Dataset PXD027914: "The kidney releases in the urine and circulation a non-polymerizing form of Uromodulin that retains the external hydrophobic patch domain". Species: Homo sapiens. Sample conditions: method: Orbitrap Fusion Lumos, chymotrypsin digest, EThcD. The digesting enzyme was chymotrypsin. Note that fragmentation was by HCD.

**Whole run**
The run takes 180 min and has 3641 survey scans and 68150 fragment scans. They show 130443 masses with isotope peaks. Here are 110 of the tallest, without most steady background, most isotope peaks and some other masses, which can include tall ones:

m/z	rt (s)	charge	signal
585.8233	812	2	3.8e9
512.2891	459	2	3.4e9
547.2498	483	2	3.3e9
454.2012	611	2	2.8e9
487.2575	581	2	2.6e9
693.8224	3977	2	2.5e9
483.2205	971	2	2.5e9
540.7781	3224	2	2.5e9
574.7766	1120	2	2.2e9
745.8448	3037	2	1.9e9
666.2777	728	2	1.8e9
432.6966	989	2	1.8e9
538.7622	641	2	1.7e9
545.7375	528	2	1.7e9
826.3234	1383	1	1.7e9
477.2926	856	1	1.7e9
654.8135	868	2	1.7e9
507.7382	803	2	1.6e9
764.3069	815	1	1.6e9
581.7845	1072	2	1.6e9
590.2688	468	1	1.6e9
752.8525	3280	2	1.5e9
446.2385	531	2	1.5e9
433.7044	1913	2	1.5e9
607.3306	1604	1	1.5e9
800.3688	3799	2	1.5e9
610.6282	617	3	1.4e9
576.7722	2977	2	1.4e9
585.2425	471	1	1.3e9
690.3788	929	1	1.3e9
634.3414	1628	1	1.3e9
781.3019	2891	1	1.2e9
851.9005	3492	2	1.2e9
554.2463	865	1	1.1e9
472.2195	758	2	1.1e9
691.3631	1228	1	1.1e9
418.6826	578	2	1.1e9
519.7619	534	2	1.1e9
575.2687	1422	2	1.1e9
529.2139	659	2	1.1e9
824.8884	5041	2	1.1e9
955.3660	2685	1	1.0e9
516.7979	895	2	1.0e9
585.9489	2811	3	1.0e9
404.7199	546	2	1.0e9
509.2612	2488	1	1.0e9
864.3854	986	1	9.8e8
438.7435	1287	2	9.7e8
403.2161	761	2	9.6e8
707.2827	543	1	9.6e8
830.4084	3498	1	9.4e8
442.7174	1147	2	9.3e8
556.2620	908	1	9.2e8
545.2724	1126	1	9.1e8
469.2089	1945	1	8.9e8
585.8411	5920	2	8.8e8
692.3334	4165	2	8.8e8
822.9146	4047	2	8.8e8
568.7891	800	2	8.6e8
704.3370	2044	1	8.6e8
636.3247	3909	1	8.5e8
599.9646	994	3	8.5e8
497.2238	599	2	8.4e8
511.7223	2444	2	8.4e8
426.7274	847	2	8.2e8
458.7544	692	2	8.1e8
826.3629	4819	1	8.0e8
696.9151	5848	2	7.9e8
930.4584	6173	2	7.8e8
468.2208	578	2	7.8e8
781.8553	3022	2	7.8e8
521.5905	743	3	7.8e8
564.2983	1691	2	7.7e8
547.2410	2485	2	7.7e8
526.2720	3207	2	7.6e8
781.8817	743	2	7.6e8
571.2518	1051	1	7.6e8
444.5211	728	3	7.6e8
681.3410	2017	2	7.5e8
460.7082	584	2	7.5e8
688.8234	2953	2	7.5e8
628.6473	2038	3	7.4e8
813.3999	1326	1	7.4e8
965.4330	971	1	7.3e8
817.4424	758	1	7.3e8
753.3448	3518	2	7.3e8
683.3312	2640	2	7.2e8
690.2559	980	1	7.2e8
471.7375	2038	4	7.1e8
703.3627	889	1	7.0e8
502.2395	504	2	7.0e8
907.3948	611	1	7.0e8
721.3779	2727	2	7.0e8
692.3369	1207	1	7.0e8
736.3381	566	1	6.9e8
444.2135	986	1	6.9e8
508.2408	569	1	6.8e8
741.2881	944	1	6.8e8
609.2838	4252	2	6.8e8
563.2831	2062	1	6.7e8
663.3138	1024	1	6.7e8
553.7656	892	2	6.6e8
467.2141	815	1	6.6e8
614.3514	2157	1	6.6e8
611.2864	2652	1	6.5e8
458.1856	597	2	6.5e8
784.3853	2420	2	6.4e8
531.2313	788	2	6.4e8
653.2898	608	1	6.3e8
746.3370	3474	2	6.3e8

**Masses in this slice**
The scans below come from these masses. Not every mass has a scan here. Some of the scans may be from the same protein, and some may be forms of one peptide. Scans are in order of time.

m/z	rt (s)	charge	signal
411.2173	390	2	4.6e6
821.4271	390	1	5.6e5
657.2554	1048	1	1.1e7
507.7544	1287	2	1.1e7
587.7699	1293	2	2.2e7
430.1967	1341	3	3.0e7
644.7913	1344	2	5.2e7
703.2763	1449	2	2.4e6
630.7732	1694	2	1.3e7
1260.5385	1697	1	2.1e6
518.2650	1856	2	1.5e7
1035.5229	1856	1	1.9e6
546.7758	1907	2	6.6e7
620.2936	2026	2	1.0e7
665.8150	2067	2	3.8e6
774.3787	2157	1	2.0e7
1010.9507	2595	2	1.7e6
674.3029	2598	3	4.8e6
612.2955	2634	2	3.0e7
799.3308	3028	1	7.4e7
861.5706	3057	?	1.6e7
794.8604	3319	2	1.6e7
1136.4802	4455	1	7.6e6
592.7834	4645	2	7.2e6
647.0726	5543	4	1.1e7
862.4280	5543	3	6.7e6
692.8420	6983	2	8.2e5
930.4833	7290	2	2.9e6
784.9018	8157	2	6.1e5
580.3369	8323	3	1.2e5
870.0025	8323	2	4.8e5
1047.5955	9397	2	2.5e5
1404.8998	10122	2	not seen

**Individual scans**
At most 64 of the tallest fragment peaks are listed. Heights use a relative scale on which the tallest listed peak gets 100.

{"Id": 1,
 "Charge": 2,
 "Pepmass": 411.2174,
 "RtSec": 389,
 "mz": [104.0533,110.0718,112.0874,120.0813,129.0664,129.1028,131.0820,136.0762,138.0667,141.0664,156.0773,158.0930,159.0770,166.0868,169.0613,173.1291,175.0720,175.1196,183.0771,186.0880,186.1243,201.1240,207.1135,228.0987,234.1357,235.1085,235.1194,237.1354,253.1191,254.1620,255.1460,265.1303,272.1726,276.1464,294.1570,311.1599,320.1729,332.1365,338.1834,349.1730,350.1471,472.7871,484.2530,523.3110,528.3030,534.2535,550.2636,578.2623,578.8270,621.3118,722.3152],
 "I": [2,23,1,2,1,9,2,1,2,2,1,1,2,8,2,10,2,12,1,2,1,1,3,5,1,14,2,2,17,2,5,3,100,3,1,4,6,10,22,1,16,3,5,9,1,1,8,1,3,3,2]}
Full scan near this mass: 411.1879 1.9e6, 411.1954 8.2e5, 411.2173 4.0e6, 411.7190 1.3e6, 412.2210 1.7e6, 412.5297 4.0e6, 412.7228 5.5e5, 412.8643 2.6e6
Assignments:
ion	m/z
y_2+	272.17
H immonium	110.07
b_3+	338.18
int. HPD	350.15
y_1+	175.12
a_2+	173.13
b_5+	550.26
b_3-H2O+	320.17
y_2-NH3+	255.15
y_4+	484.25
y_5++	311.16
y_5+	621.31
y_2-H2O+	254.16
int. VH	237.14
int. HP	235.12
R-NH3 immonium	112.09
b_2+	201.12
y_1-NH3+	158.09
Candidate: TVHPDPR [very likely, 95%]
Source protein: Collagen alpha-1(XV) chain (COL15A1, P39059)

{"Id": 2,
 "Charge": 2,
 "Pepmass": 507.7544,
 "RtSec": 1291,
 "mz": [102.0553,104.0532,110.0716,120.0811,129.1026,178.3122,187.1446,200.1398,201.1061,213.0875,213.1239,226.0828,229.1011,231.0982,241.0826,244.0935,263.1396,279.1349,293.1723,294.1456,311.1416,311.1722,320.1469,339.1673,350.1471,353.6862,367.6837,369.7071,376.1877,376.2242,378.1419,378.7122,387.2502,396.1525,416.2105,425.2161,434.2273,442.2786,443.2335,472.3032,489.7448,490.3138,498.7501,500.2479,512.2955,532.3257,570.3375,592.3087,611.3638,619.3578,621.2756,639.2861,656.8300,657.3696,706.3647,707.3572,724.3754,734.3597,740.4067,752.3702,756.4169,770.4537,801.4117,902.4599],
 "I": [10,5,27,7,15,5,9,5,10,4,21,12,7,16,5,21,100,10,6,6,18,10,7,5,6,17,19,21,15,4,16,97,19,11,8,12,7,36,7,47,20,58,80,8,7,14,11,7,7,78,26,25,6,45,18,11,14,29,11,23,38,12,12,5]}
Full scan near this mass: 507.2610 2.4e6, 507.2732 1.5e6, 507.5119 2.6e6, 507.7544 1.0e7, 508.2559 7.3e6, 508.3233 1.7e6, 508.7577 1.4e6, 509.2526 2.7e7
Assignments:
ion	m/z
y_2+	263.14
y_6++	378.71
precursor-H2O++	498.75
y_5+	619.36
y_6+	756.42
b_6-H2O+	734.36
H immonium	110.07
b_5-H2O+	621.28
b_5+	639.29
b_6+	752.37
y_6-H2O++	369.71
b_6-H2O++	367.68
b_5-H2O++	311.14
a_2+	231.10
b_3-H2O+	378.14
a_6+	724.38
y_4+	532.33
b_7++	425.22
b_3+	396.15
a_1+	102.06
b_7-H2O++	416.21
b_5++	320.15
y_7-H2O++	434.23
y_7++	443.23
F immonium	120.08
b_2-H2O+	241.08
y_3+	376.22
Candidate: EEHSRIPF [near certain, 99%]
Source protein: Collagen alpha-1(XV) chain (COL15A1, P39059)

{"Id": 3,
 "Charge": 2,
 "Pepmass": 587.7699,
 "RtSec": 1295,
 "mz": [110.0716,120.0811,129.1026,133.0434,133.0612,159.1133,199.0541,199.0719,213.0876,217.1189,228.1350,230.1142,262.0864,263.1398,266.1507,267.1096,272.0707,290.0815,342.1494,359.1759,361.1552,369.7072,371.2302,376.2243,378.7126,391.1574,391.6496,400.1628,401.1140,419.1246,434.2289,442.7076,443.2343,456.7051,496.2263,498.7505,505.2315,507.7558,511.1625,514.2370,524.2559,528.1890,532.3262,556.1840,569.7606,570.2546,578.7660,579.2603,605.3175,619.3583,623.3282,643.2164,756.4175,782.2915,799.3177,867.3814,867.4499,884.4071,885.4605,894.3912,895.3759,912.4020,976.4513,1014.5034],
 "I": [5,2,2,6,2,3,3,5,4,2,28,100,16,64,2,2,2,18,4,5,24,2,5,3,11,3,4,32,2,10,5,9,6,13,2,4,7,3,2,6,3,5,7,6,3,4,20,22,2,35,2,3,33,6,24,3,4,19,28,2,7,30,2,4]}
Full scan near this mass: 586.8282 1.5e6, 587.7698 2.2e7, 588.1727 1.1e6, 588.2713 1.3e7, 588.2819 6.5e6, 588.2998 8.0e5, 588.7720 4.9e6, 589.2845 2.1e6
Compared with scan 2, the neutral mass is about 160.03 Da heavier. The peaks in common include that scan's y_2+, y_3+, y_4+, y_5+, y_6+, y_6++ and y_7++. Moved by the same mass, divided by the ion's charge: scan 2's b_3+ to 556.18 (b_4+ here), b_5+ to 799.32 (b_6+ here), b_5++ to 400.16 (b_6++ here), b_6+ to 912.40 (b_7+ here), b_7++ to 505.23 (b_8++ here).
Assignments:
ion	m/z
y_2+	263.14
y_5+	619.36
y_6+	756.42
b_6++	400.16
b_7+	912.40
y_7+	885.46
b_6+	799.32
precursor-NH3++	579.26
precursor-H2O++	578.77
a_7+	884.41
b_2+	290.08
a_2+	262.09
b_7++	456.71
y_6++	378.71
b_3+	419.12
y_4+	532.33
b_8++	505.23
b_7-NH3+	895.38
y_7++	443.23
a_1+	133.04
b_6-NH3+	782.29
b_4+	556.18
y_7-H2O++	434.23
H immonium	110.07
a_4+	528.19
b_6-NH3++	391.65
y_8+	1014.50
y_8-H2O++	498.75
y_7-H2O+	867.45
y_3+	376.22
y_8++	507.76
b_6-H2O++	391.16
b_5+	643.22
int. EH	267.11
b_7-H2O+	894.39
b_3-H2O+	401.11
b_8-H2O++	496.23
b_2-H2O+	272.07
F immonium	120.08
y_6-H2O++	369.71
Candidate: C[+57.0215]EEHSRIPF [near certain, 99%]
Source protein: Collagen alpha-1(XV) chain (COL15A1, P39059)

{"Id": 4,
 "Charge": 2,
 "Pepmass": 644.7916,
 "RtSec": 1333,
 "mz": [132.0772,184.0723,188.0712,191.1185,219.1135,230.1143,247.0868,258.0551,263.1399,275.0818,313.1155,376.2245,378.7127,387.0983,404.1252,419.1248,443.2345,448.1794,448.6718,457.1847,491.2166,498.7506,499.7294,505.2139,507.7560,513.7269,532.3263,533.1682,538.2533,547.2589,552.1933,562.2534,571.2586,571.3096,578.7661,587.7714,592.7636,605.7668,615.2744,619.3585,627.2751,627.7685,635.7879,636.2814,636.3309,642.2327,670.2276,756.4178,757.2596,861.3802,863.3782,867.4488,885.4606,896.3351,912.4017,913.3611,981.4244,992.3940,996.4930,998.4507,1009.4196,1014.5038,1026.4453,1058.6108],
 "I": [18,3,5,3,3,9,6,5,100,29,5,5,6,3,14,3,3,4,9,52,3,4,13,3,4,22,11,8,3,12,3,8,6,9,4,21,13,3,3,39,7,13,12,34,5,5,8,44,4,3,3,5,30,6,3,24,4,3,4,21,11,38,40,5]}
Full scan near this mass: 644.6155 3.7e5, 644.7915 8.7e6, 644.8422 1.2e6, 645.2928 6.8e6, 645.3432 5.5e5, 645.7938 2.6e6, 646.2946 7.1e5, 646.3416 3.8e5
Relative to scan 3, the neutral mass is about 114.04 Da heavier. Shared peaks include scan 3's y_4+, y_5+, y_6+, y_6++, y_7+, y_7++, y_8+ and y_8++. Moved by the same mass: that scan's b_2+ to 404.13 (b_3+ here), b_3+ to 533.17 (b_4+ here), b_4+ to 670.23 (b_5+ here), b_5+ to 757.26 (b_6+ here), b_6+ to 913.36 (b_7+ here).
Assignments:
ion	m/z
y_2+	263.14
b_7++	457.18
y_6+	756.42
b_8+	1026.45
y_5+	619.36
y_8+	1014.50
precursor-NH3++	636.28
y_7+	885.46
b_2+	275.08
b_7+	913.36
b_8++	513.73
a_8+	998.45
y_9++	587.77
b_3+	404.13
precursor-H2O++	635.79
y_4+	532.33
b_8-NH3+	1009.42
b_7-NH3++	448.67
b_5+	670.23
b_9++	562.25
b_4+	533.17
b_7-NH3+	896.34
a_2+	247.09
y_6++	378.71
y_3+	376.22
a_5+	642.23
y_7-H2O+	867.45
b_2-NH3+	258.06
b_7-H2O++	448.18
y_8-H2O+	996.49
y_8-H2O++	498.75
b_6+	757.26
y_8++	507.76
y_9-H2O++	578.77
b_8-NH3++	505.21
int. C[+57.0215]EE	419.12
y_7++	443.23
b_3-NH3+	387.10
Candidate: NC[+57.0215]EEHSRIPF [near certain, 99%]
Source protein: Collagen alpha-1(XV) chain (COL15A1, P39059)

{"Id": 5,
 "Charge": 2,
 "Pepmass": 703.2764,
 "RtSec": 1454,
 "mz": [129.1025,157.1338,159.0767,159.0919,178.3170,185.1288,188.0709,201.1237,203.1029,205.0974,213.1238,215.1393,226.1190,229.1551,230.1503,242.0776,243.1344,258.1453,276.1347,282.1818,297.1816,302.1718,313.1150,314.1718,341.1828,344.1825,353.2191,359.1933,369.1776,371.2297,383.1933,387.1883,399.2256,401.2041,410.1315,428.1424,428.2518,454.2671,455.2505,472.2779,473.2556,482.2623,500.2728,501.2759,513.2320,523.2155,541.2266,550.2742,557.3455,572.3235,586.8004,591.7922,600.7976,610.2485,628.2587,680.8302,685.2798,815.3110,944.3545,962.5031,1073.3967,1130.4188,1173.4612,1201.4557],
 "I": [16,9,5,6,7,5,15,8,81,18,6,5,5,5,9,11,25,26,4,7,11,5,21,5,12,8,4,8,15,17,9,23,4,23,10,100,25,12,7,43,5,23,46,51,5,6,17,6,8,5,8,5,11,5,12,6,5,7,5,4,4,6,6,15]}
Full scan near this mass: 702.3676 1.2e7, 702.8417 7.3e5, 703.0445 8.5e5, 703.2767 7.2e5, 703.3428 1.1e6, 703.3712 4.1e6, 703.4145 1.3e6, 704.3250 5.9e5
Assignments:
ion	m/z
y_1+	205.10
b_11+	1201.46
b_7+	815.31
b_10+	1130.42
W immonium	159.09
a_11+	1173.46
b_8+	944.35
y_2+	276.13
b_9+	1073.40
Candidate: C[+57.0215]RNPDGDEEGAW [very likely, 90%]
Source protein: Prothrombin (F2, P00735, Bos taurus), a common contaminant

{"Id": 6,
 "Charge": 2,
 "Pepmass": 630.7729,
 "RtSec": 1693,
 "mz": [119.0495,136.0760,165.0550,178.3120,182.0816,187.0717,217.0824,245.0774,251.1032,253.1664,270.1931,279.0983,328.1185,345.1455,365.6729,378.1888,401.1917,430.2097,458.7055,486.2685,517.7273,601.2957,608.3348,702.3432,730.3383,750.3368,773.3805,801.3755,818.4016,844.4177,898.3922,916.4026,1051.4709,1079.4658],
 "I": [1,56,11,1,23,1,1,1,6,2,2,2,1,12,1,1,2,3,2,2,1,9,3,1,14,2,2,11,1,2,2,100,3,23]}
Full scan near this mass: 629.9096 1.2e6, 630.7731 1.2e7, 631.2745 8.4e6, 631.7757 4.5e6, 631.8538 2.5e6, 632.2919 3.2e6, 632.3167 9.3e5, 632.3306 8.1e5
Assignments:
ion	m/z
b_8+	916.40
Y immonium	136.08
y_1+	182.08
b_9+	1079.47
b_6+	730.34
y_2+	345.15
b_7+	801.38
b_5+	601.30
int. DY-CO	251.10
a_9+	1051.47
b_8++	458.71
int. DY	279.10
a_7+	773.38
b_4+	486.27
b_8-H2O+	898.39
b_7++	401.19
b_2-NH3+	253.17
b_2+	270.19
b_6++	365.67
int. AD	187.07
int. SE	217.08
a_6+	702.34
int. ED	245.08
Candidate: LRSEDEADYY [near certain, 99%]
Source protein: Immunoglobulin lambda variable 1-47 (IGLV1-47, P01700)

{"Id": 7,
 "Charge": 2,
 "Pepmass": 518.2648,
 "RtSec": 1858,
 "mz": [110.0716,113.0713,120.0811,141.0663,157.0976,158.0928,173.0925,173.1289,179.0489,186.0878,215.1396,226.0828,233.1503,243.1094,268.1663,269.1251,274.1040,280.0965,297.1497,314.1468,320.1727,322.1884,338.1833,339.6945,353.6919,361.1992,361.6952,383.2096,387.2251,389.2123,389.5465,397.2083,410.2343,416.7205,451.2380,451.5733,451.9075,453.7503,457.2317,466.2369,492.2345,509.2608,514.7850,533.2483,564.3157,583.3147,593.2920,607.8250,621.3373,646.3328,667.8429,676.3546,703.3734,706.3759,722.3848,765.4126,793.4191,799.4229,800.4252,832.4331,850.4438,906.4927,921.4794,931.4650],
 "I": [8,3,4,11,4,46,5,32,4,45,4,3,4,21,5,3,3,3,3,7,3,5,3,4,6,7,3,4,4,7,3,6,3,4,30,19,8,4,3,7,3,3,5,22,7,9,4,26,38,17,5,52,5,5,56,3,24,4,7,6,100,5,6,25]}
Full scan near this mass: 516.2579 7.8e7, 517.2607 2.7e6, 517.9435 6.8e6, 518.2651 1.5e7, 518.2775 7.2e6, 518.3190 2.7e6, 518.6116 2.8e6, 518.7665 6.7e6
Assignments:
ion	m/z
y_8+	850.44
y_6+	722.38
a_2+	158.09
b_2+	186.09
y_5+	621.34
y_7+	793.42
b_3+	243.11
b_4+	314.15
y_4+	564.32
y_8-H2O+	832.43
y_9+	921.48
y_2+	322.19
int. AT	173.09
y_8-H2O++	416.72
F immonium	120.08
b_3-NH3+	226.08
y_6++	361.70
precursor-H2O++	509.26
Candidate: NAGATGLERF [near certain, 99%]
Source protein: Collagen alpha-1(XV) chain (COL15A1, P39059)

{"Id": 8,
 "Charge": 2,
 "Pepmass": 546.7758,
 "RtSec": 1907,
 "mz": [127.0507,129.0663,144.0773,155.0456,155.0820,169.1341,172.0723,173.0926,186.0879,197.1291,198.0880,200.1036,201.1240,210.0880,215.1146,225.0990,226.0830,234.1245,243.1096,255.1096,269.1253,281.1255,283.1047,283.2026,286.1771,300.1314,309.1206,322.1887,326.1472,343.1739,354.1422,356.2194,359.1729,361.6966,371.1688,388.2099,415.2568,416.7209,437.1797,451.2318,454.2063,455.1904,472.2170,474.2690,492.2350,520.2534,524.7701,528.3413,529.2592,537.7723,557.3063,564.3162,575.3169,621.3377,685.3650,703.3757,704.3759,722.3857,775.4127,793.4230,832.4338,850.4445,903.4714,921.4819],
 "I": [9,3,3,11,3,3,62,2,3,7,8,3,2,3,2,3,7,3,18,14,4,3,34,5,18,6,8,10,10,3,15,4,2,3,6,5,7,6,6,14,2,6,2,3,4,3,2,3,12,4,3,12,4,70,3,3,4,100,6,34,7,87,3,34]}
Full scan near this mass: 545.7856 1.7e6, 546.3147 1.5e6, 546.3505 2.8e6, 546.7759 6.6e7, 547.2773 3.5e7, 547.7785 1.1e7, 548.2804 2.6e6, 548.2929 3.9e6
Compared with scan 7, this peptide measures about 57.02 Da heavier. The peaks in common include scan 7's y_2+, y_4+, y_5+, y_6+, y_6++, y_7+, y_8+ and y_9+. Shifted by that mass: scan 7's b_2+ to 243.11 (b_3+ here), b_3+ to 300.13 (b_4+ here), b_4+ to 371.17 (b_5+ here).
Assignments:
ion	m/z
y_6+	722.39
y_8+	850.44
y_5+	621.34
b_2+	172.07
b_4-NH3+	283.10
y_9+	921.48
y_7+	793.42
b_3+	243.11
b_5-NH3+	354.14
y_3+	451.23
y_4+	564.32
b_2-NH3+	155.05
y_2+	322.19
y_8-H2O+	832.43
b_3-NH3+	226.08
y_7-H2O+	775.41
b_6-NH3+	455.19
y_8-H2O++	416.72
b_4+	300.13
b_5+	371.17
y_7-H2O++	388.21
precursor-H2O++	537.77
y_6-H2O+	704.38
int. AGA	200.10
int. NA	186.09
y_6++	361.70
int. AG	129.07
y_9-H2O+	903.47
a_5+	343.17
int. AT-H2O	155.08
b_3-H2O+	225.10
a_2+	144.08
int. AT	173.09
b_6+	472.22
b_6-H2O+	454.21
a_3+	215.11
Candidate: GNAGATGLERF [near certain, 99%]
Source protein: Collagen alpha-1(XV) chain (COL15A1, P39059)

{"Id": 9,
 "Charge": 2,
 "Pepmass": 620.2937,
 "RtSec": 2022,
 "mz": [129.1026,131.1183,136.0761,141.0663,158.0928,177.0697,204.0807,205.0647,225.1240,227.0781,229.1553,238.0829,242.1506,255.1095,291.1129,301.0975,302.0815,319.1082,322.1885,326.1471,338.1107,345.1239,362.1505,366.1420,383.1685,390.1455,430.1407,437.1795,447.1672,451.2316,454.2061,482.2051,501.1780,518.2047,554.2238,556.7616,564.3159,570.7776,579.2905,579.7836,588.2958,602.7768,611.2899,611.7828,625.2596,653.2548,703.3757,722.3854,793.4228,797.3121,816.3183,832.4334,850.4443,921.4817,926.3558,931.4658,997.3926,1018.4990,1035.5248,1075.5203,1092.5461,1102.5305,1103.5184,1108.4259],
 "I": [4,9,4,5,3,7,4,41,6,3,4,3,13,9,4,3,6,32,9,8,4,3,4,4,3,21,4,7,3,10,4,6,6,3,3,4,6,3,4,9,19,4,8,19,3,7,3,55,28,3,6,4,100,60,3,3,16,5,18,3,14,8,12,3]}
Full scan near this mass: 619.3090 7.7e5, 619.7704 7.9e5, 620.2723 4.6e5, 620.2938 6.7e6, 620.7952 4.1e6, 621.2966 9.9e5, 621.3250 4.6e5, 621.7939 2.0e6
Compared with scan 8, the neutral mass is about 147.04 Da heavier. Recurring here: scan 8's y_2+, y_3+, y_4+, y_6+, y_7+, y_8+ and y_9+. Shifted by that mass: that scan's b_2+ to 319.11 (b_3+ here), b_3+ to 390.15 (b_4+ here), b_4+ to 447.17 (b_5+ here), b_5+ to 518.20 (b_6+ here).
Assignments:
ion	m/z
y_8+	850.44
y_9+	921.48
y_6+	722.39
b_2+	205.06
b_3+	319.11
y_7+	793.42
b_4+	390.15
precursor-NH3++	611.78
precursor-CH4SO++	588.30
y_10+	1035.52
y_11+	1092.55
y_3+	451.23
y_2+	322.19
b_3-CH4SO+	255.11
precursor-H2O++	611.29
b_4-CH4SO+	326.15
a_2+	177.07
b_3-NH3+	302.08
b_6-NH3+	501.18
y_4+	564.32
b_2-CH4SO+	141.07
y_10-NH3+	1018.50
a_3+	291.11
y_8-H2O+	832.43
a_4+	362.15
b_6-CH4SO+	454.21
b_5-NH3+	430.14
b_5-CH4SO+	383.17
b_3-H2O+	301.10
b_6+	518.20
b_5+	447.17
y_11-NH3+	1075.52
Candidate: M[+15.9949]GNAGATGLERF [near certain, 99%]
Source protein: Collagen alpha-1(XV) chain (COL15A1, P39059)

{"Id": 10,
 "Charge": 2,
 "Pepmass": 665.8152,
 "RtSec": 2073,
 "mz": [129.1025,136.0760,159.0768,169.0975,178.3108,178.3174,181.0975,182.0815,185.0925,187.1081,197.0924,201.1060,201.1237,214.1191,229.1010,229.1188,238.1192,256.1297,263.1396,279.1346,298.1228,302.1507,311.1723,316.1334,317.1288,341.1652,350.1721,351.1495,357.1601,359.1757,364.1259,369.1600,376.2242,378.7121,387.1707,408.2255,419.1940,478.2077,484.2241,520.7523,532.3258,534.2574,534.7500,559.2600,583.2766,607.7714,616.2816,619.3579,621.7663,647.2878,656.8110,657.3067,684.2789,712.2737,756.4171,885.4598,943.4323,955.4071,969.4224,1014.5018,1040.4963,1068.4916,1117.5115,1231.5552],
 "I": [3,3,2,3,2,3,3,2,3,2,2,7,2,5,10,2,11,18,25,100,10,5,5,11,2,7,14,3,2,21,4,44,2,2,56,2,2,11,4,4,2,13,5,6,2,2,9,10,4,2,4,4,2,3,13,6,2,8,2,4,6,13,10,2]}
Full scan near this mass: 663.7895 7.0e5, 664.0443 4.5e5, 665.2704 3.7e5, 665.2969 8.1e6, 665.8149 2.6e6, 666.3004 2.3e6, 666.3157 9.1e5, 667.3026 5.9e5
Compared with scan 4, this peptide measures about 42.05 Da heavier. Shared peaks include scan 4's y_2+, y_3+, y_4+, y_5+, y_6+, y_6++, y_7+ and y_8+. Shifted by that mass, divided by the ion's charge: scan 4's b_2+ to 317.13 (b_3+ here), b_5+ to 712.27 (b_6+ here), b_7+ to 955.41 (b_8+ here), b_7++ to 478.21 (b_8++ here), b_8+ to 1068.49 (b_9+ here).
Assignments:
ion	m/z
y_2+	263.14
y_6+	756.42
b_9+	1068.49
b_8++	478.21
y_5+	619.36
y_9+	1117.51
y_10++	616.28
b_8+	955.41
y_7+	885.46
y_9++	559.26
a_9+	1040.50
b_2+	214.12
b_9++	534.75
precursor-NH3++	657.31
y_8+	1014.50
precursor-H2O++	656.81
b_6+	712.27
b_10++	583.28
y_4+	532.33
b_3+	317.13
y_10-NH3++	607.77
y_10+	1231.56
a_6+	684.28
b_2-NH3+	197.09
y_6++	378.71
y_3+	376.22
Candidate: VNCEEHSRIPF [near certain, 99%]
Source protein: Collagen alpha-1(XV) chain (COL15A1, P39059)

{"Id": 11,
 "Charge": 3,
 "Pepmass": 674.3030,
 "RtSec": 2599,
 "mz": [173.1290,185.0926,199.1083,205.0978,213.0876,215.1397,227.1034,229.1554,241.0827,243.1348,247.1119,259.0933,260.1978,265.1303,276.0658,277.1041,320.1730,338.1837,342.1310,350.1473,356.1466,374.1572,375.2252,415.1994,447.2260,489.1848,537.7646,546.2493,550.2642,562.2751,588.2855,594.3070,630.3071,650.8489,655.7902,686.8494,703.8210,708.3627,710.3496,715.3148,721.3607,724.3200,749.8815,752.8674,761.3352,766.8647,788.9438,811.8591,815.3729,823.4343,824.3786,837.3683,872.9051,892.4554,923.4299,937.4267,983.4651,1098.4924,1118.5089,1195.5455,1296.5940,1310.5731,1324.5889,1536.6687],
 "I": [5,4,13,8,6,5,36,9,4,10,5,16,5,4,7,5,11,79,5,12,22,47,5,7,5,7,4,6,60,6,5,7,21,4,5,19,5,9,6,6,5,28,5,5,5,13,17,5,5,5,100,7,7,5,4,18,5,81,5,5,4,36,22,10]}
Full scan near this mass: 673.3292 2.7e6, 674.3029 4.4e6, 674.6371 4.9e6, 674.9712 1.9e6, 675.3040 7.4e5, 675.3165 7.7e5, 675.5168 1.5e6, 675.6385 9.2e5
Assignments:
ion	m/z
b_14++	824.38
b_3+	338.18
b_5+	550.26
y_3+	374.16
int. PE	227.10
y_3-H2O+	356.15
b_11++	630.31
b_12++	686.85
b_16++	937.43
y_2-H2O+	259.09
b_13++	766.86
int. TP	199.11
int. HPD	350.15
b_3-H2O+	320.17
int. EL	243.13
int. C[+57.0215]D	276.07
b_15++	872.91
y_4+	489.18
int. PD	213.09
int. PRTPEE	710.35
a_2+	173.13
b_14-H2O++	815.37
int. DPE	342.13
y_2+	277.10
int. EL-CO	215.14
int. PD-CO	185.09
Candidate: TVHPDPRTPEELC[+57.0215]DPEE [near certain, 99%]
Source protein: Collagen alpha-1(XV) chain (COL15A1, P39059)

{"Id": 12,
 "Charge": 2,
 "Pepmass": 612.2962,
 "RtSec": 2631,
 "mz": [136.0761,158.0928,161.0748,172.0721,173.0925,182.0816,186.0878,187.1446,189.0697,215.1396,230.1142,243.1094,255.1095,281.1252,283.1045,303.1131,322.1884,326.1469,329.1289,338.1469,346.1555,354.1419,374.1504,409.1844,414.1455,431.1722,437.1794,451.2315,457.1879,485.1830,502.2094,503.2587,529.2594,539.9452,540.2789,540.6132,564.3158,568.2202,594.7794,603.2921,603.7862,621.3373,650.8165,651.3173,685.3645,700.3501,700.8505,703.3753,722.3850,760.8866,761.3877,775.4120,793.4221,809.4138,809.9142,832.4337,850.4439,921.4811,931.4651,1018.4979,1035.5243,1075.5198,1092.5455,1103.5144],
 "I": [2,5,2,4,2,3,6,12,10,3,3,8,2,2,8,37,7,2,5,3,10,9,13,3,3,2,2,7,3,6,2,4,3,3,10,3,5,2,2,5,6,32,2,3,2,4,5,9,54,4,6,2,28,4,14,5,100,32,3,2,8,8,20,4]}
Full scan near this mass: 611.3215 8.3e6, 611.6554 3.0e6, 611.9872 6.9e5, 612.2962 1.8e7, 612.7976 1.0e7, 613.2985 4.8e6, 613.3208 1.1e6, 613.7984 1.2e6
Relative to scan 9, this peptide measures about 15.99 Da lighter. The peaks in common include scan 9's y_3+, y_4+, y_6+, y_7+, y_8+, y_9+, y_10+ and y_11+. Moved by the same mass: scan 9's b_2+ to 189.07, b_3+ to 303.11, b_4+ to 374.15, b_5+ to 431.17, b_6+ to 502.21.
Assignments:
ion	m/z
y_8+	850.44
y_6+	722.39
b_3+	303.11
y_9+	921.48
y_5+	621.34
y_7+	793.42
y_11+	1092.55
b_4+	374.15
a_4+	346.16
b_2+	189.07
int. GNA	243.11
y_10+	1035.52
y_11-NH3+	1075.52
y_2+	322.19
y_3+	451.23
b_6-NH3+	485.18
precursor-NH3++	603.79
int. NA	186.09
precursor-H2O++	603.29
y_4+	564.32
y_8-H2O+	832.43
int. NA-CO	158.09
int. GN	172.07
int. GAT	230.11
b_5-NH3+	414.15
y_10-NH3+	1018.50
int. AT	173.09
b_5+	431.17
a_2+	161.07
y_7-H2O+	775.41
b_6+	502.21
Candidate: MGNAGATGLERF [near certain, 99%]
Source protein: Collagen alpha-1(XV) chain (COL15A1, P39059)

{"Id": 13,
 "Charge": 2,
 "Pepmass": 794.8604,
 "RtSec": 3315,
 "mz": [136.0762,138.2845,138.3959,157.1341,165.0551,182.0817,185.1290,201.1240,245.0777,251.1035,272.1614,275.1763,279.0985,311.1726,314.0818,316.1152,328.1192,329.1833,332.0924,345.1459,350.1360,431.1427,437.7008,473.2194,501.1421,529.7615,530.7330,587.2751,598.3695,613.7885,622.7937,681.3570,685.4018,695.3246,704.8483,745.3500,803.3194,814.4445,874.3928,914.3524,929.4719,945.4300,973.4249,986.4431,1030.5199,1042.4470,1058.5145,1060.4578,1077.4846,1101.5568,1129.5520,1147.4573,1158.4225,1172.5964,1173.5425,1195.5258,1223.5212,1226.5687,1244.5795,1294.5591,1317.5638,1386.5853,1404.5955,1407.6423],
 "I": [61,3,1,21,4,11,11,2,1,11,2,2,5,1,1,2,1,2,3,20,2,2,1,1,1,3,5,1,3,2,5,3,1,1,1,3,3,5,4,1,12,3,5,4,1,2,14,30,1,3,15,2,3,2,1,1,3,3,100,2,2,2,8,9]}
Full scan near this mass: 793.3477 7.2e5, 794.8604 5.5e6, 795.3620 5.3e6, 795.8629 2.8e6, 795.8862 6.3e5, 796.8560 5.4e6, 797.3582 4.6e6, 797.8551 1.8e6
Compared with scan 6, this peptide measures about 328.17 Da heavier. Shared peaks include scan 6's y_1+ and y_2+. Moved by the same mass, divided by the ion's charge: that scan's b_2+ to 598.37 (b_6+ here), b_4+ to 814.44 (b_8+ here), b_5+ to 929.47 (b_9+ here), b_6+ to 1058.51 (b_10+ here), b_6++ to 529.76 (b_10++ here).
Assignments:
ion	m/z
b_12+	1244.58
Y immonium	136.08
a_2+	157.13
y_2+	345.15
b_11+	1129.55
b_10+	1058.51
b_9+	929.47
y_1+	182.08
int. DY-CO	251.10
b_2+	185.13
b_13+	1407.64
y_12+	1404.60
b_12++	622.79
int. DY	279.10
b_8+	814.44
b_6+	598.37
b_12-H2O+	1226.57
a_11+	1101.56
b_10++	529.76
b_3+	272.16
b_12-H2O++	613.79
y_11+	1317.56
y_12-H2O+	1386.59
b_4+	329.18
int. DEA	316.12
int. ADY	350.14
int. IS	201.12
int. DEAD	431.14
y_9+	1147.46
int. ED	245.08
b_4-H2O+	311.17
a_10+	1030.52
b_13-H2O++	695.32
b_7+	685.40
Candidate: AISGLRSEDEADYY [near certain, 99%]
Source protein: Immunoglobulin lambda variable 1-47 (IGLV1-47, P01700)

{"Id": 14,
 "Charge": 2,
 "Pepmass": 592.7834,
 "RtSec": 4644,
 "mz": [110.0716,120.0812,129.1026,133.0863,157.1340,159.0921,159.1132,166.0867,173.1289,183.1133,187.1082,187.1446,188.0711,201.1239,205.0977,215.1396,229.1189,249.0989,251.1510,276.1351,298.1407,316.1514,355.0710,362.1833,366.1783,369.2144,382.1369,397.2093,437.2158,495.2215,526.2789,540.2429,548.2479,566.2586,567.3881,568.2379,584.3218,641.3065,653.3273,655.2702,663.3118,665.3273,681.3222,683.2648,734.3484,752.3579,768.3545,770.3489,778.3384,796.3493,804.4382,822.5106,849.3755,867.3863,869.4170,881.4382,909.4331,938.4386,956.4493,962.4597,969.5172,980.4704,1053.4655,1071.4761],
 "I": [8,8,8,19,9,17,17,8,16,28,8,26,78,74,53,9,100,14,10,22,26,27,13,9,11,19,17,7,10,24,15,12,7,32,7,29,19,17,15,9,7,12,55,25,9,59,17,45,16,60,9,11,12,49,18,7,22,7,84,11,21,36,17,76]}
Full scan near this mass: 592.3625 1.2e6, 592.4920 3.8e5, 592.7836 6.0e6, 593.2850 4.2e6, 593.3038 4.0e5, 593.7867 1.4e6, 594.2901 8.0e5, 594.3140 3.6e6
Assignments:
ion	m/z
b_2+	229.12
y_8+	956.45
y_9+	1071.48
a_2+	201.12
b_7+	796.35
y_1+	205.10
y_6+	770.35
b_9+	980.47
b_3+	316.15
b_3-H2O+	298.14
int. EDHL	495.22
y_2+	276.14
b_8+	909.43
y_7+	869.42
W immonium	159.09
a_7+	768.35
int. EDH	382.14
y_9-H2O+	1053.47
y_5+	641.31
int. SV-CO	159.11
b_7-H2O+	778.34
y_4+	526.28
b_9-H2O+	962.46
int. DHL	366.18
int. HL	251.15
int. DHLA	437.22
int. SV	187.11
H immonium	110.07
y_8-H2O+	938.44
a_8+	881.44
b_4-H2O+	397.21
Candidate: IDSVEDHLAW [near certain, 99%]
Source protein: Peroxiredoxin-6 (PRDX6, P30041)

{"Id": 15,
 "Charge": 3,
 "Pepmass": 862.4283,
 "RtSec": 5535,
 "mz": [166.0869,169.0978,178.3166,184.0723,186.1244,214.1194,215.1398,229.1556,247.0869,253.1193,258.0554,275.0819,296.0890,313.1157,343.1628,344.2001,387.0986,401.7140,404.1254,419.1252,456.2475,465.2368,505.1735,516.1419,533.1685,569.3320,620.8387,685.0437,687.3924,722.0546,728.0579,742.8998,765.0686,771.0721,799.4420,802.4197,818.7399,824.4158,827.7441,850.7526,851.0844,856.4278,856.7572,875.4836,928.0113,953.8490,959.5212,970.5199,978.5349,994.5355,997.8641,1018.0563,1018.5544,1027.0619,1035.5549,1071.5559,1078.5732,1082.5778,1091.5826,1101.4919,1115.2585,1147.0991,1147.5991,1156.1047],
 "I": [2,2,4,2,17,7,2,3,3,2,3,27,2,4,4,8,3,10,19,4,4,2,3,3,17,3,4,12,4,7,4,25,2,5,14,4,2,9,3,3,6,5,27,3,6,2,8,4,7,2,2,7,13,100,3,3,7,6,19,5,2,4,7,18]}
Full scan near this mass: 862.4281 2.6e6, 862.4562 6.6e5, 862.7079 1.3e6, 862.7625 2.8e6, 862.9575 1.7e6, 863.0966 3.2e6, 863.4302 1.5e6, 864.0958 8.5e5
Assignments:
ion	m/z
y_17++	1027.06
precursor-NH3+++	856.76
b_2+	275.08
y_12++	742.90
b_3+	404.13
y_18++	1091.58
y_19++	1156.10
b_4+	533.17
y_13++	799.44
y_17-NH3++	1018.55
y_6++	401.71
y_20+++	824.42
y_5++	344.20
y_17-H2O++	1018.06
y_19-NH3++	1147.60
y_16++	978.53
y_15++	928.01
y_18-H2O++	1082.58
precursor-H2O+++	856.43
b_9+	1101.49
y_19+++	771.07
y_19-H2O++	1147.10
y_10++	620.84
int. PTEK	456.25
int. C[+57.0215]EE	419.13
y_6+	802.42
y_5+	687.39
y_18+++	728.06
a_2+	247.09
b_4-NH3+	516.14
b_2-NH3+	258.06
a_4+	505.17
b_3-NH3+	387.10
int. PTEKL	569.33
Candidate: NC[+57.0215]EEPTEKLPFPIIDDRNREL [near certain, 99%]
Source protein: Peroxiredoxin-6 (PRDX6, P30041)

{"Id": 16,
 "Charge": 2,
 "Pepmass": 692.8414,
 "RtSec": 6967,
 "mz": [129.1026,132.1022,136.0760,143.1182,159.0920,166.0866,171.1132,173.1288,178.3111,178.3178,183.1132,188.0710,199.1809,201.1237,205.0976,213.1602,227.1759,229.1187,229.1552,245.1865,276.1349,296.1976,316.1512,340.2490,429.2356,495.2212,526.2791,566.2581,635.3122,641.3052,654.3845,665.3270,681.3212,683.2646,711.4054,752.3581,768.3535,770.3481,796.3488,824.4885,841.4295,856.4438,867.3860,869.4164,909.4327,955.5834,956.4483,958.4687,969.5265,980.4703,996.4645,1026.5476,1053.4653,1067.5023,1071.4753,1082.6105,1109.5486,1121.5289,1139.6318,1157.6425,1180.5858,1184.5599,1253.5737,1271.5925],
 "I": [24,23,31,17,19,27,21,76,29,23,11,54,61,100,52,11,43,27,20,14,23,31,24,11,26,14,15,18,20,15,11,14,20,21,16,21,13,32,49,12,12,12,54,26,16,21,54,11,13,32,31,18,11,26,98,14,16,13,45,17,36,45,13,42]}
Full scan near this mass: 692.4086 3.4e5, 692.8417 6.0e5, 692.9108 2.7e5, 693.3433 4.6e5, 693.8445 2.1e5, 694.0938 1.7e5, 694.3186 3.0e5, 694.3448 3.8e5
Compared with scan 14, the neutral mass is about 200.12 Da heavier. Shared peaks include that scan's y_1+, y_2+, y_4+, y_5+, y_6+, y_7+, y_8+ and y_9+. Moved by the same mass: scan 14's b_2+ to 429.24 (b_4+ here), b_7+ to 996.46 (b_9+ here), b_8+ to 1109.55 (b_10+ here), b_9+ to 1180.59 (b_11+ here).
Assignments:
ion	m/z
b_2+	201.12
y_9+	1071.48
a_2+	173.13
y_8+	956.45
y_1+	205.10
y_10+	1184.56
y_11+	1271.59
b_11+	1180.59
y_6+	770.35
b_3-H2O+	296.20
b_9+	996.46
int. ID	229.12
y_7+	869.42
b_4+	429.24
int. SID	316.15
y_2+	276.13
W immonium	159.09
b_10+	1109.55
y_4+	526.28
y_5+	641.31
int. EDHL	495.22
y_11-H2O+	1253.57
b_2-H2O+	183.11
y_9-H2O+	1053.47
Candidate: LSIDSVEDHLAW [near certain, 99%]
Source protein: Peroxiredoxin-6 (PRDX6, P30041)

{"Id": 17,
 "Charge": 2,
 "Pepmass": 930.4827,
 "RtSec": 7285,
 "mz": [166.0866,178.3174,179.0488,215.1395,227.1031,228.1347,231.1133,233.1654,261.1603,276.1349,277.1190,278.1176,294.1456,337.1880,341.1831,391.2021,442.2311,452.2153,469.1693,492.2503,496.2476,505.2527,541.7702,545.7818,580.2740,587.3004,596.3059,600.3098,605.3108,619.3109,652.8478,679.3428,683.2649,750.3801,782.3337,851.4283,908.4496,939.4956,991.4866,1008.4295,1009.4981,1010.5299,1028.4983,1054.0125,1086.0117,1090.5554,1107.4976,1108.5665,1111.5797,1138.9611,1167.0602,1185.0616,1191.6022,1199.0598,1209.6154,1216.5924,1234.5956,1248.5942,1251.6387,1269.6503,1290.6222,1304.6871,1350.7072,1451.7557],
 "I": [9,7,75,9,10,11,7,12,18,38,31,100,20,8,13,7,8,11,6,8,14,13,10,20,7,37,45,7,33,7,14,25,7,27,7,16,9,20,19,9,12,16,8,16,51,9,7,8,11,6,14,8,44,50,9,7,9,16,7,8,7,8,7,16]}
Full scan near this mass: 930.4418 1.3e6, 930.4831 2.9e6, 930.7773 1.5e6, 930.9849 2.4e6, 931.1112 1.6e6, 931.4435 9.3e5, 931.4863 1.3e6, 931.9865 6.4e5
Assignments:
ion	m/z
y_2+	278.12
y_1+	179.05
b_9+	939.50
b_2+	261.16
b_10+	1010.53
b_15-H2O+	1451.76
a_2+	233.17
int. PPAAD	452.22
b_11+	1111.58
y_4+	492.25
b_13+	1269.65
int. PPAA	337.19
b_14-H2O+	1350.71
b_13-H2O+	1251.64
int. PPAADQ	580.27
y_3+	391.20
Candidate: IFPPAADQVATGTVTIVC[+57.0215] [near certain, 99%]

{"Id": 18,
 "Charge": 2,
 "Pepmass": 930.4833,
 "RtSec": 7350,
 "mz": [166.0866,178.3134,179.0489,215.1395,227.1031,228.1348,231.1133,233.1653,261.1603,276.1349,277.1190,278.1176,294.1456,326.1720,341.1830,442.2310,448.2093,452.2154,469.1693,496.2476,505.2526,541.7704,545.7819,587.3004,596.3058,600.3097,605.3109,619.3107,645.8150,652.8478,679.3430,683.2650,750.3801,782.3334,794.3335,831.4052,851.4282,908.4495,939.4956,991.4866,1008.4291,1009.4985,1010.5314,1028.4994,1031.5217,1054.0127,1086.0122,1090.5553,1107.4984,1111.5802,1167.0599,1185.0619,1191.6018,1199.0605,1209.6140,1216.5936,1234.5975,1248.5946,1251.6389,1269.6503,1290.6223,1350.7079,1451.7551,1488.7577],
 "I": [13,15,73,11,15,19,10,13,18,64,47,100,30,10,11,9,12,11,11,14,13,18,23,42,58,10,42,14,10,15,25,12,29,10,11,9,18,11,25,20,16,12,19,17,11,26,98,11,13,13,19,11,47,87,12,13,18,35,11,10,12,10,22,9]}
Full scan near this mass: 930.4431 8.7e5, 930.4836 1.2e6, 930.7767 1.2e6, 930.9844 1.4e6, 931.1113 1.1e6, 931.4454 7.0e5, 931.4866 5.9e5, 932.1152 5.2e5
Same precursor as scan 17. Recurring here: that scan's b_2+, b_9+, b_10+, b_11+, b_13+, y_1+ and y_2+.
Assignments:
ion	m/z
y_2+	278.12
y_1+	179.05
b_9+	939.50
b_15-H2O+	1451.76
b_10+	1010.53
b_2+	261.16
a_2+	233.17
b_11+	1111.58
int. PPAAD	452.22
b_13-H2O+	1251.64
b_13+	1269.65
b_14-H2O+	1350.71
Candidate: IFPPAADQVATGTVTIVC[+57.0215] [very likely, 90%]

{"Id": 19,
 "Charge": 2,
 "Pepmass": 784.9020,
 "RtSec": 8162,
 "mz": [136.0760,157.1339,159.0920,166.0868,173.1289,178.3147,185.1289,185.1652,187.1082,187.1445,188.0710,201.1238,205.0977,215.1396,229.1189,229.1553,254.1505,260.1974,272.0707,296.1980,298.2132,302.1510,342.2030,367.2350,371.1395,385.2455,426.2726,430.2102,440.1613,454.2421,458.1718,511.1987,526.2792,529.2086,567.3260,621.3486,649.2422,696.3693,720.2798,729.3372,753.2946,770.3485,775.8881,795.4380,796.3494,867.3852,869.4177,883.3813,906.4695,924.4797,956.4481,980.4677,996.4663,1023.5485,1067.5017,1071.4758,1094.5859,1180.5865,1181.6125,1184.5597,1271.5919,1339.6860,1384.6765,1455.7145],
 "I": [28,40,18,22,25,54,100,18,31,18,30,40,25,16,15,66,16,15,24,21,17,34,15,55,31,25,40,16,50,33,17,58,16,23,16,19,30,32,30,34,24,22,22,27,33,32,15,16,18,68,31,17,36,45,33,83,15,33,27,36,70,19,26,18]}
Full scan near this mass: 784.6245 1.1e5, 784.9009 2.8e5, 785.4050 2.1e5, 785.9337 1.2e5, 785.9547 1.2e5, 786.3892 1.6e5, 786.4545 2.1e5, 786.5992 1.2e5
Against scan 16, the neutral mass is about 184.12 Da heavier. The peaks in common include scan 16's y_1+, y_4+, y_6+, y_7+, y_8+, y_9+, y_10+ and y_11+. Shifted by that mass: that scan's b_2+ to 385.25 (b_4+ here), b_9+ to 1180.59 (b_11+ here).
Assignments:
ion	m/z
b_2+	185.13
y_9+	1071.48
y_11+	1271.59
b_4-H2O+	367.24
a_2+	157.13
y_10+	1184.56
b_11+	1180.59
y_8+	956.45
y_12+	1384.68
b_4+	385.25
y_1+	205.10
y_6+	770.35
W immonium	159.09
y_13+	1455.71
b_3+	298.21
y_4+	526.28
y_7+	869.42
Candidate: IALSIDSVEDHLAW [near certain, 99%]
Source protein: Peroxiredoxin-6 (PRDX6, P30041)

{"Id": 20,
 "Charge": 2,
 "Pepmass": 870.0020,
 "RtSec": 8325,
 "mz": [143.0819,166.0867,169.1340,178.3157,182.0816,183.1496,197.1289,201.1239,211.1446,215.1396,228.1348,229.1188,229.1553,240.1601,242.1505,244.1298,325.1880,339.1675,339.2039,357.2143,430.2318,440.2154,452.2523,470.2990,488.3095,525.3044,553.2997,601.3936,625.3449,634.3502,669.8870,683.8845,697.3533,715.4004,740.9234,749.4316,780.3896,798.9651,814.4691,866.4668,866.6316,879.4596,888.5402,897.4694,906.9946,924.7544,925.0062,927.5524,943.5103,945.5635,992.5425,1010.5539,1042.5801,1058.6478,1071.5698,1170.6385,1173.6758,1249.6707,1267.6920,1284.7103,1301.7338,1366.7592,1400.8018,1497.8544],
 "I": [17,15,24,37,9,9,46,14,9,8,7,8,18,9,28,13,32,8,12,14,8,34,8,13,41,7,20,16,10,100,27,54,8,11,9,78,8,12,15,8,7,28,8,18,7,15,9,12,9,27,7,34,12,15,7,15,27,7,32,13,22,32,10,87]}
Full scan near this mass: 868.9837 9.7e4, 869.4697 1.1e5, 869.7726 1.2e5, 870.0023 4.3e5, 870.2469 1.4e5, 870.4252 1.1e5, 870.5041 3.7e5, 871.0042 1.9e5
Assignments:
ion	m/z
y_14+	1497.85
y_14++	749.43
y_4+	488.31
int. PVQD	440.22
int. PVQ	325.19
b_3+	242.15
y_11+	1173.68
y_9+	945.56
y_12+	1301.73
int. PVQDL	553.30
b_2+	143.08
y_5+	601.39
y_10+	1058.65
int. KEV	357.21
y_12-NH3+	1284.71
y_4-H2O+	470.30
b_4+	339.20
y_9-H2O+	927.55
y_15++	798.97
y_13+	1400.80
y_14-NH3++	740.92
y_8+	888.54
Candidate: AAVPVQDLGSTVIKEVL [near certain, 99%]
Source protein: Acetyl-CoA acetyltransferase, cytosolic (ACAT2, Q9BWD1)

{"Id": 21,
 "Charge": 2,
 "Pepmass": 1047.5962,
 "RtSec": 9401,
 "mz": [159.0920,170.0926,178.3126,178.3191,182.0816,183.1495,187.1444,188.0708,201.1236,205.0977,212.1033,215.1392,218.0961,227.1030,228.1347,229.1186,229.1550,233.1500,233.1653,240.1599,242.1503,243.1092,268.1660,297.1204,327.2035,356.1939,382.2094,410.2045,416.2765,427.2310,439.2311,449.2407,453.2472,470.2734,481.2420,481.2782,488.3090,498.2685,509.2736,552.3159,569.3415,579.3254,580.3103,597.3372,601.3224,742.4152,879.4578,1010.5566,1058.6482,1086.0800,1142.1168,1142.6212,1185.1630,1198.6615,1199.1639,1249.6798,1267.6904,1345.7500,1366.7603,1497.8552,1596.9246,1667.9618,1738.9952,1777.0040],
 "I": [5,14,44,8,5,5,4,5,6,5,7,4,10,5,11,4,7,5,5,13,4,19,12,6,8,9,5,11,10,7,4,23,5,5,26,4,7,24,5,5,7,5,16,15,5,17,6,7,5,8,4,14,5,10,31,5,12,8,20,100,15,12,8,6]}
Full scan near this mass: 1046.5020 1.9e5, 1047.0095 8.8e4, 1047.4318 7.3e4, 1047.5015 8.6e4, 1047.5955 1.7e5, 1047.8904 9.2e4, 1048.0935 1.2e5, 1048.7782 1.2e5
Compared with scan 20, the neutral mass is about 355.19 Da heavier. Shared peaks include that scan's y_4+, y_10+ and y_14+. Shifted by that mass: scan 20's b_2+ to 498.27 (b_6+ here), b_3+ to 597.34 (b_7+ here).
Assignments:
ion	m/z
y_14+	1497.86
b_6-NH3+	481.24
b_6+	498.27
b_3+	243.11
b_7-NH3+	580.31
b_7+	597.34
y_15+	1596.92
y_16+	1667.96
int. AVP	268.17
b_5-NH3+	410.20
b_4+	356.19
y_17+	1739.00
int. ALAA	327.20
b_5+	427.23
a_7+	569.34
y_4+	488.31
a_6+	470.27
b_7-H2O+	579.33
y_10+	1058.65
int. GAL	242.15
Candidate: NGALAAVPVQDLGSTVIKEVL [very likely, 90%]
Source protein: Acetyl-CoA acetyltransferase, cytosolic (ACAT2, Q9BWD1)

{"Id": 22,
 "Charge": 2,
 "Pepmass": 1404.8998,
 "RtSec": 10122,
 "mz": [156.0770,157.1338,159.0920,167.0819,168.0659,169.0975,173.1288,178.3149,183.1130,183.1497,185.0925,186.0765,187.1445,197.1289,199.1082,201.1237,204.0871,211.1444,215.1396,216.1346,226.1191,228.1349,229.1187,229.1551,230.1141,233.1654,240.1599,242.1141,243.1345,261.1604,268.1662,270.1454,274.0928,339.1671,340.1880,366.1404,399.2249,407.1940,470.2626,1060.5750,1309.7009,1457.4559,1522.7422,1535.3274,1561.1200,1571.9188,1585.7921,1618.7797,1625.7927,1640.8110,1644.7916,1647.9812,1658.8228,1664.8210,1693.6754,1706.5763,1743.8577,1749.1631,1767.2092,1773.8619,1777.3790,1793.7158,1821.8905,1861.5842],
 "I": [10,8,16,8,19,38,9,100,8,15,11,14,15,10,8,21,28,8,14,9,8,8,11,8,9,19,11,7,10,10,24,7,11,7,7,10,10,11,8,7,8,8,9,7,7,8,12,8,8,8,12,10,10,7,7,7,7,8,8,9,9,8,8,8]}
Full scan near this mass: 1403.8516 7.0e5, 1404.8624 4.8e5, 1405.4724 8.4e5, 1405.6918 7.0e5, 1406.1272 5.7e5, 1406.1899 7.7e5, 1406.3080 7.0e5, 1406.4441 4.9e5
Assignments: no ion series assigned
Candidate: not identified

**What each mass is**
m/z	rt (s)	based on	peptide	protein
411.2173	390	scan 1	TVHPDPR	COL15A1
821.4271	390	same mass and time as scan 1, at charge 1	TVHPDPR	COL15A1
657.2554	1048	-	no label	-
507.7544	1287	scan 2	EEHSRIPF	COL15A1
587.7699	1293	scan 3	C[+57.0215]EEHSRIPF	COL15A1
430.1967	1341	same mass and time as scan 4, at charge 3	NC[+57.0215]EEHSRIPF	COL15A1
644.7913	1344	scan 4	NC[+57.0215]EEHSRIPF	COL15A1
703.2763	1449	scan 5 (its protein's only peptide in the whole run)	C[+57.0215]RNPDGDEEGAW	F2 of Bos taurus, a contaminant (rests on one peptide)
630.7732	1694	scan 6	LRSEDEADYY	IGLV1-47
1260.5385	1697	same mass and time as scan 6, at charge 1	LRSEDEADYY	IGLV1-47
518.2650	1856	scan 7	NAGATGLERF	COL15A1
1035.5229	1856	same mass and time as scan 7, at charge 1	NAGATGLERF	COL15A1
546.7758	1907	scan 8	GNAGATGLERF	COL15A1
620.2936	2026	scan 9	M[+15.9949]GNAGATGLERF	COL15A1
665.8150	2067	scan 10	VNCEEHSRIPF	COL15A1
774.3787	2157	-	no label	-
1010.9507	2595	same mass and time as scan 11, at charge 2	TVHPDPRTPEELC[+57.0215]DPEE	COL15A1
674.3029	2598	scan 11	TVHPDPRTPEELC[+57.0215]DPEE	COL15A1
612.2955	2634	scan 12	MGNAGATGLERF	COL15A1
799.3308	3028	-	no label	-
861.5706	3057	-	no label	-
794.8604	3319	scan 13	AISGLRSEDEADYY	IGLV1-47
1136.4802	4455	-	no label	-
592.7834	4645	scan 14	IDSVEDHLAW	PRDX6
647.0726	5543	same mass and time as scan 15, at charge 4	NC[+57.0215]EEPTEKLPFPIIDDRNREL	PRDX6
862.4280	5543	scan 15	NC[+57.0215]EEPTEKLPFPIIDDRNREL	PRDX6
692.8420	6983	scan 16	LSIDSVEDHLAW	PRDX6
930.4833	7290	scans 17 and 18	IFPPAADQVATGTVTIVC[+57.0215]	-
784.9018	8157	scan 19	IALSIDSVEDHLAW	PRDX6
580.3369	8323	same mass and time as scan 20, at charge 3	AAVPVQDLGSTVIKEVL	ACAT2
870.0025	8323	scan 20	AAVPVQDLGSTVIKEVL	ACAT2
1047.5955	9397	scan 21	NGALAAVPVQDLGSTVIKEVL	ACAT2
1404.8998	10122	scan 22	no label	-

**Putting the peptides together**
- Scans 1, 2, 3, 4, 7, 8, 9, 10, 11 and 12: 9 peptides of Collagen alpha-1(XV) chain (COL15A1, P39059). These scans cover residues 177-187, 204-215 and 223-239 of its 1388 residues.
- Scans 6 and 13: 2 peptides of Immunoglobulin lambda variable 1-47 (IGLV1-47, P01700). These scans cover residues 94-107 of its 117 residues.
- Scans 14, 15, 16 and 19: 4 peptides of Peroxiredoxin-6 (PRDX6, P30041). These scans cover residues 69-82 and 90-110 of its 224 residues.
- Scans 20 and 21: 2 peptides of Acetyl-CoA acetyltransferase, cytosolic (ACAT2, Q9BWD1). These scans cover residues 22-42 of its 397 residues.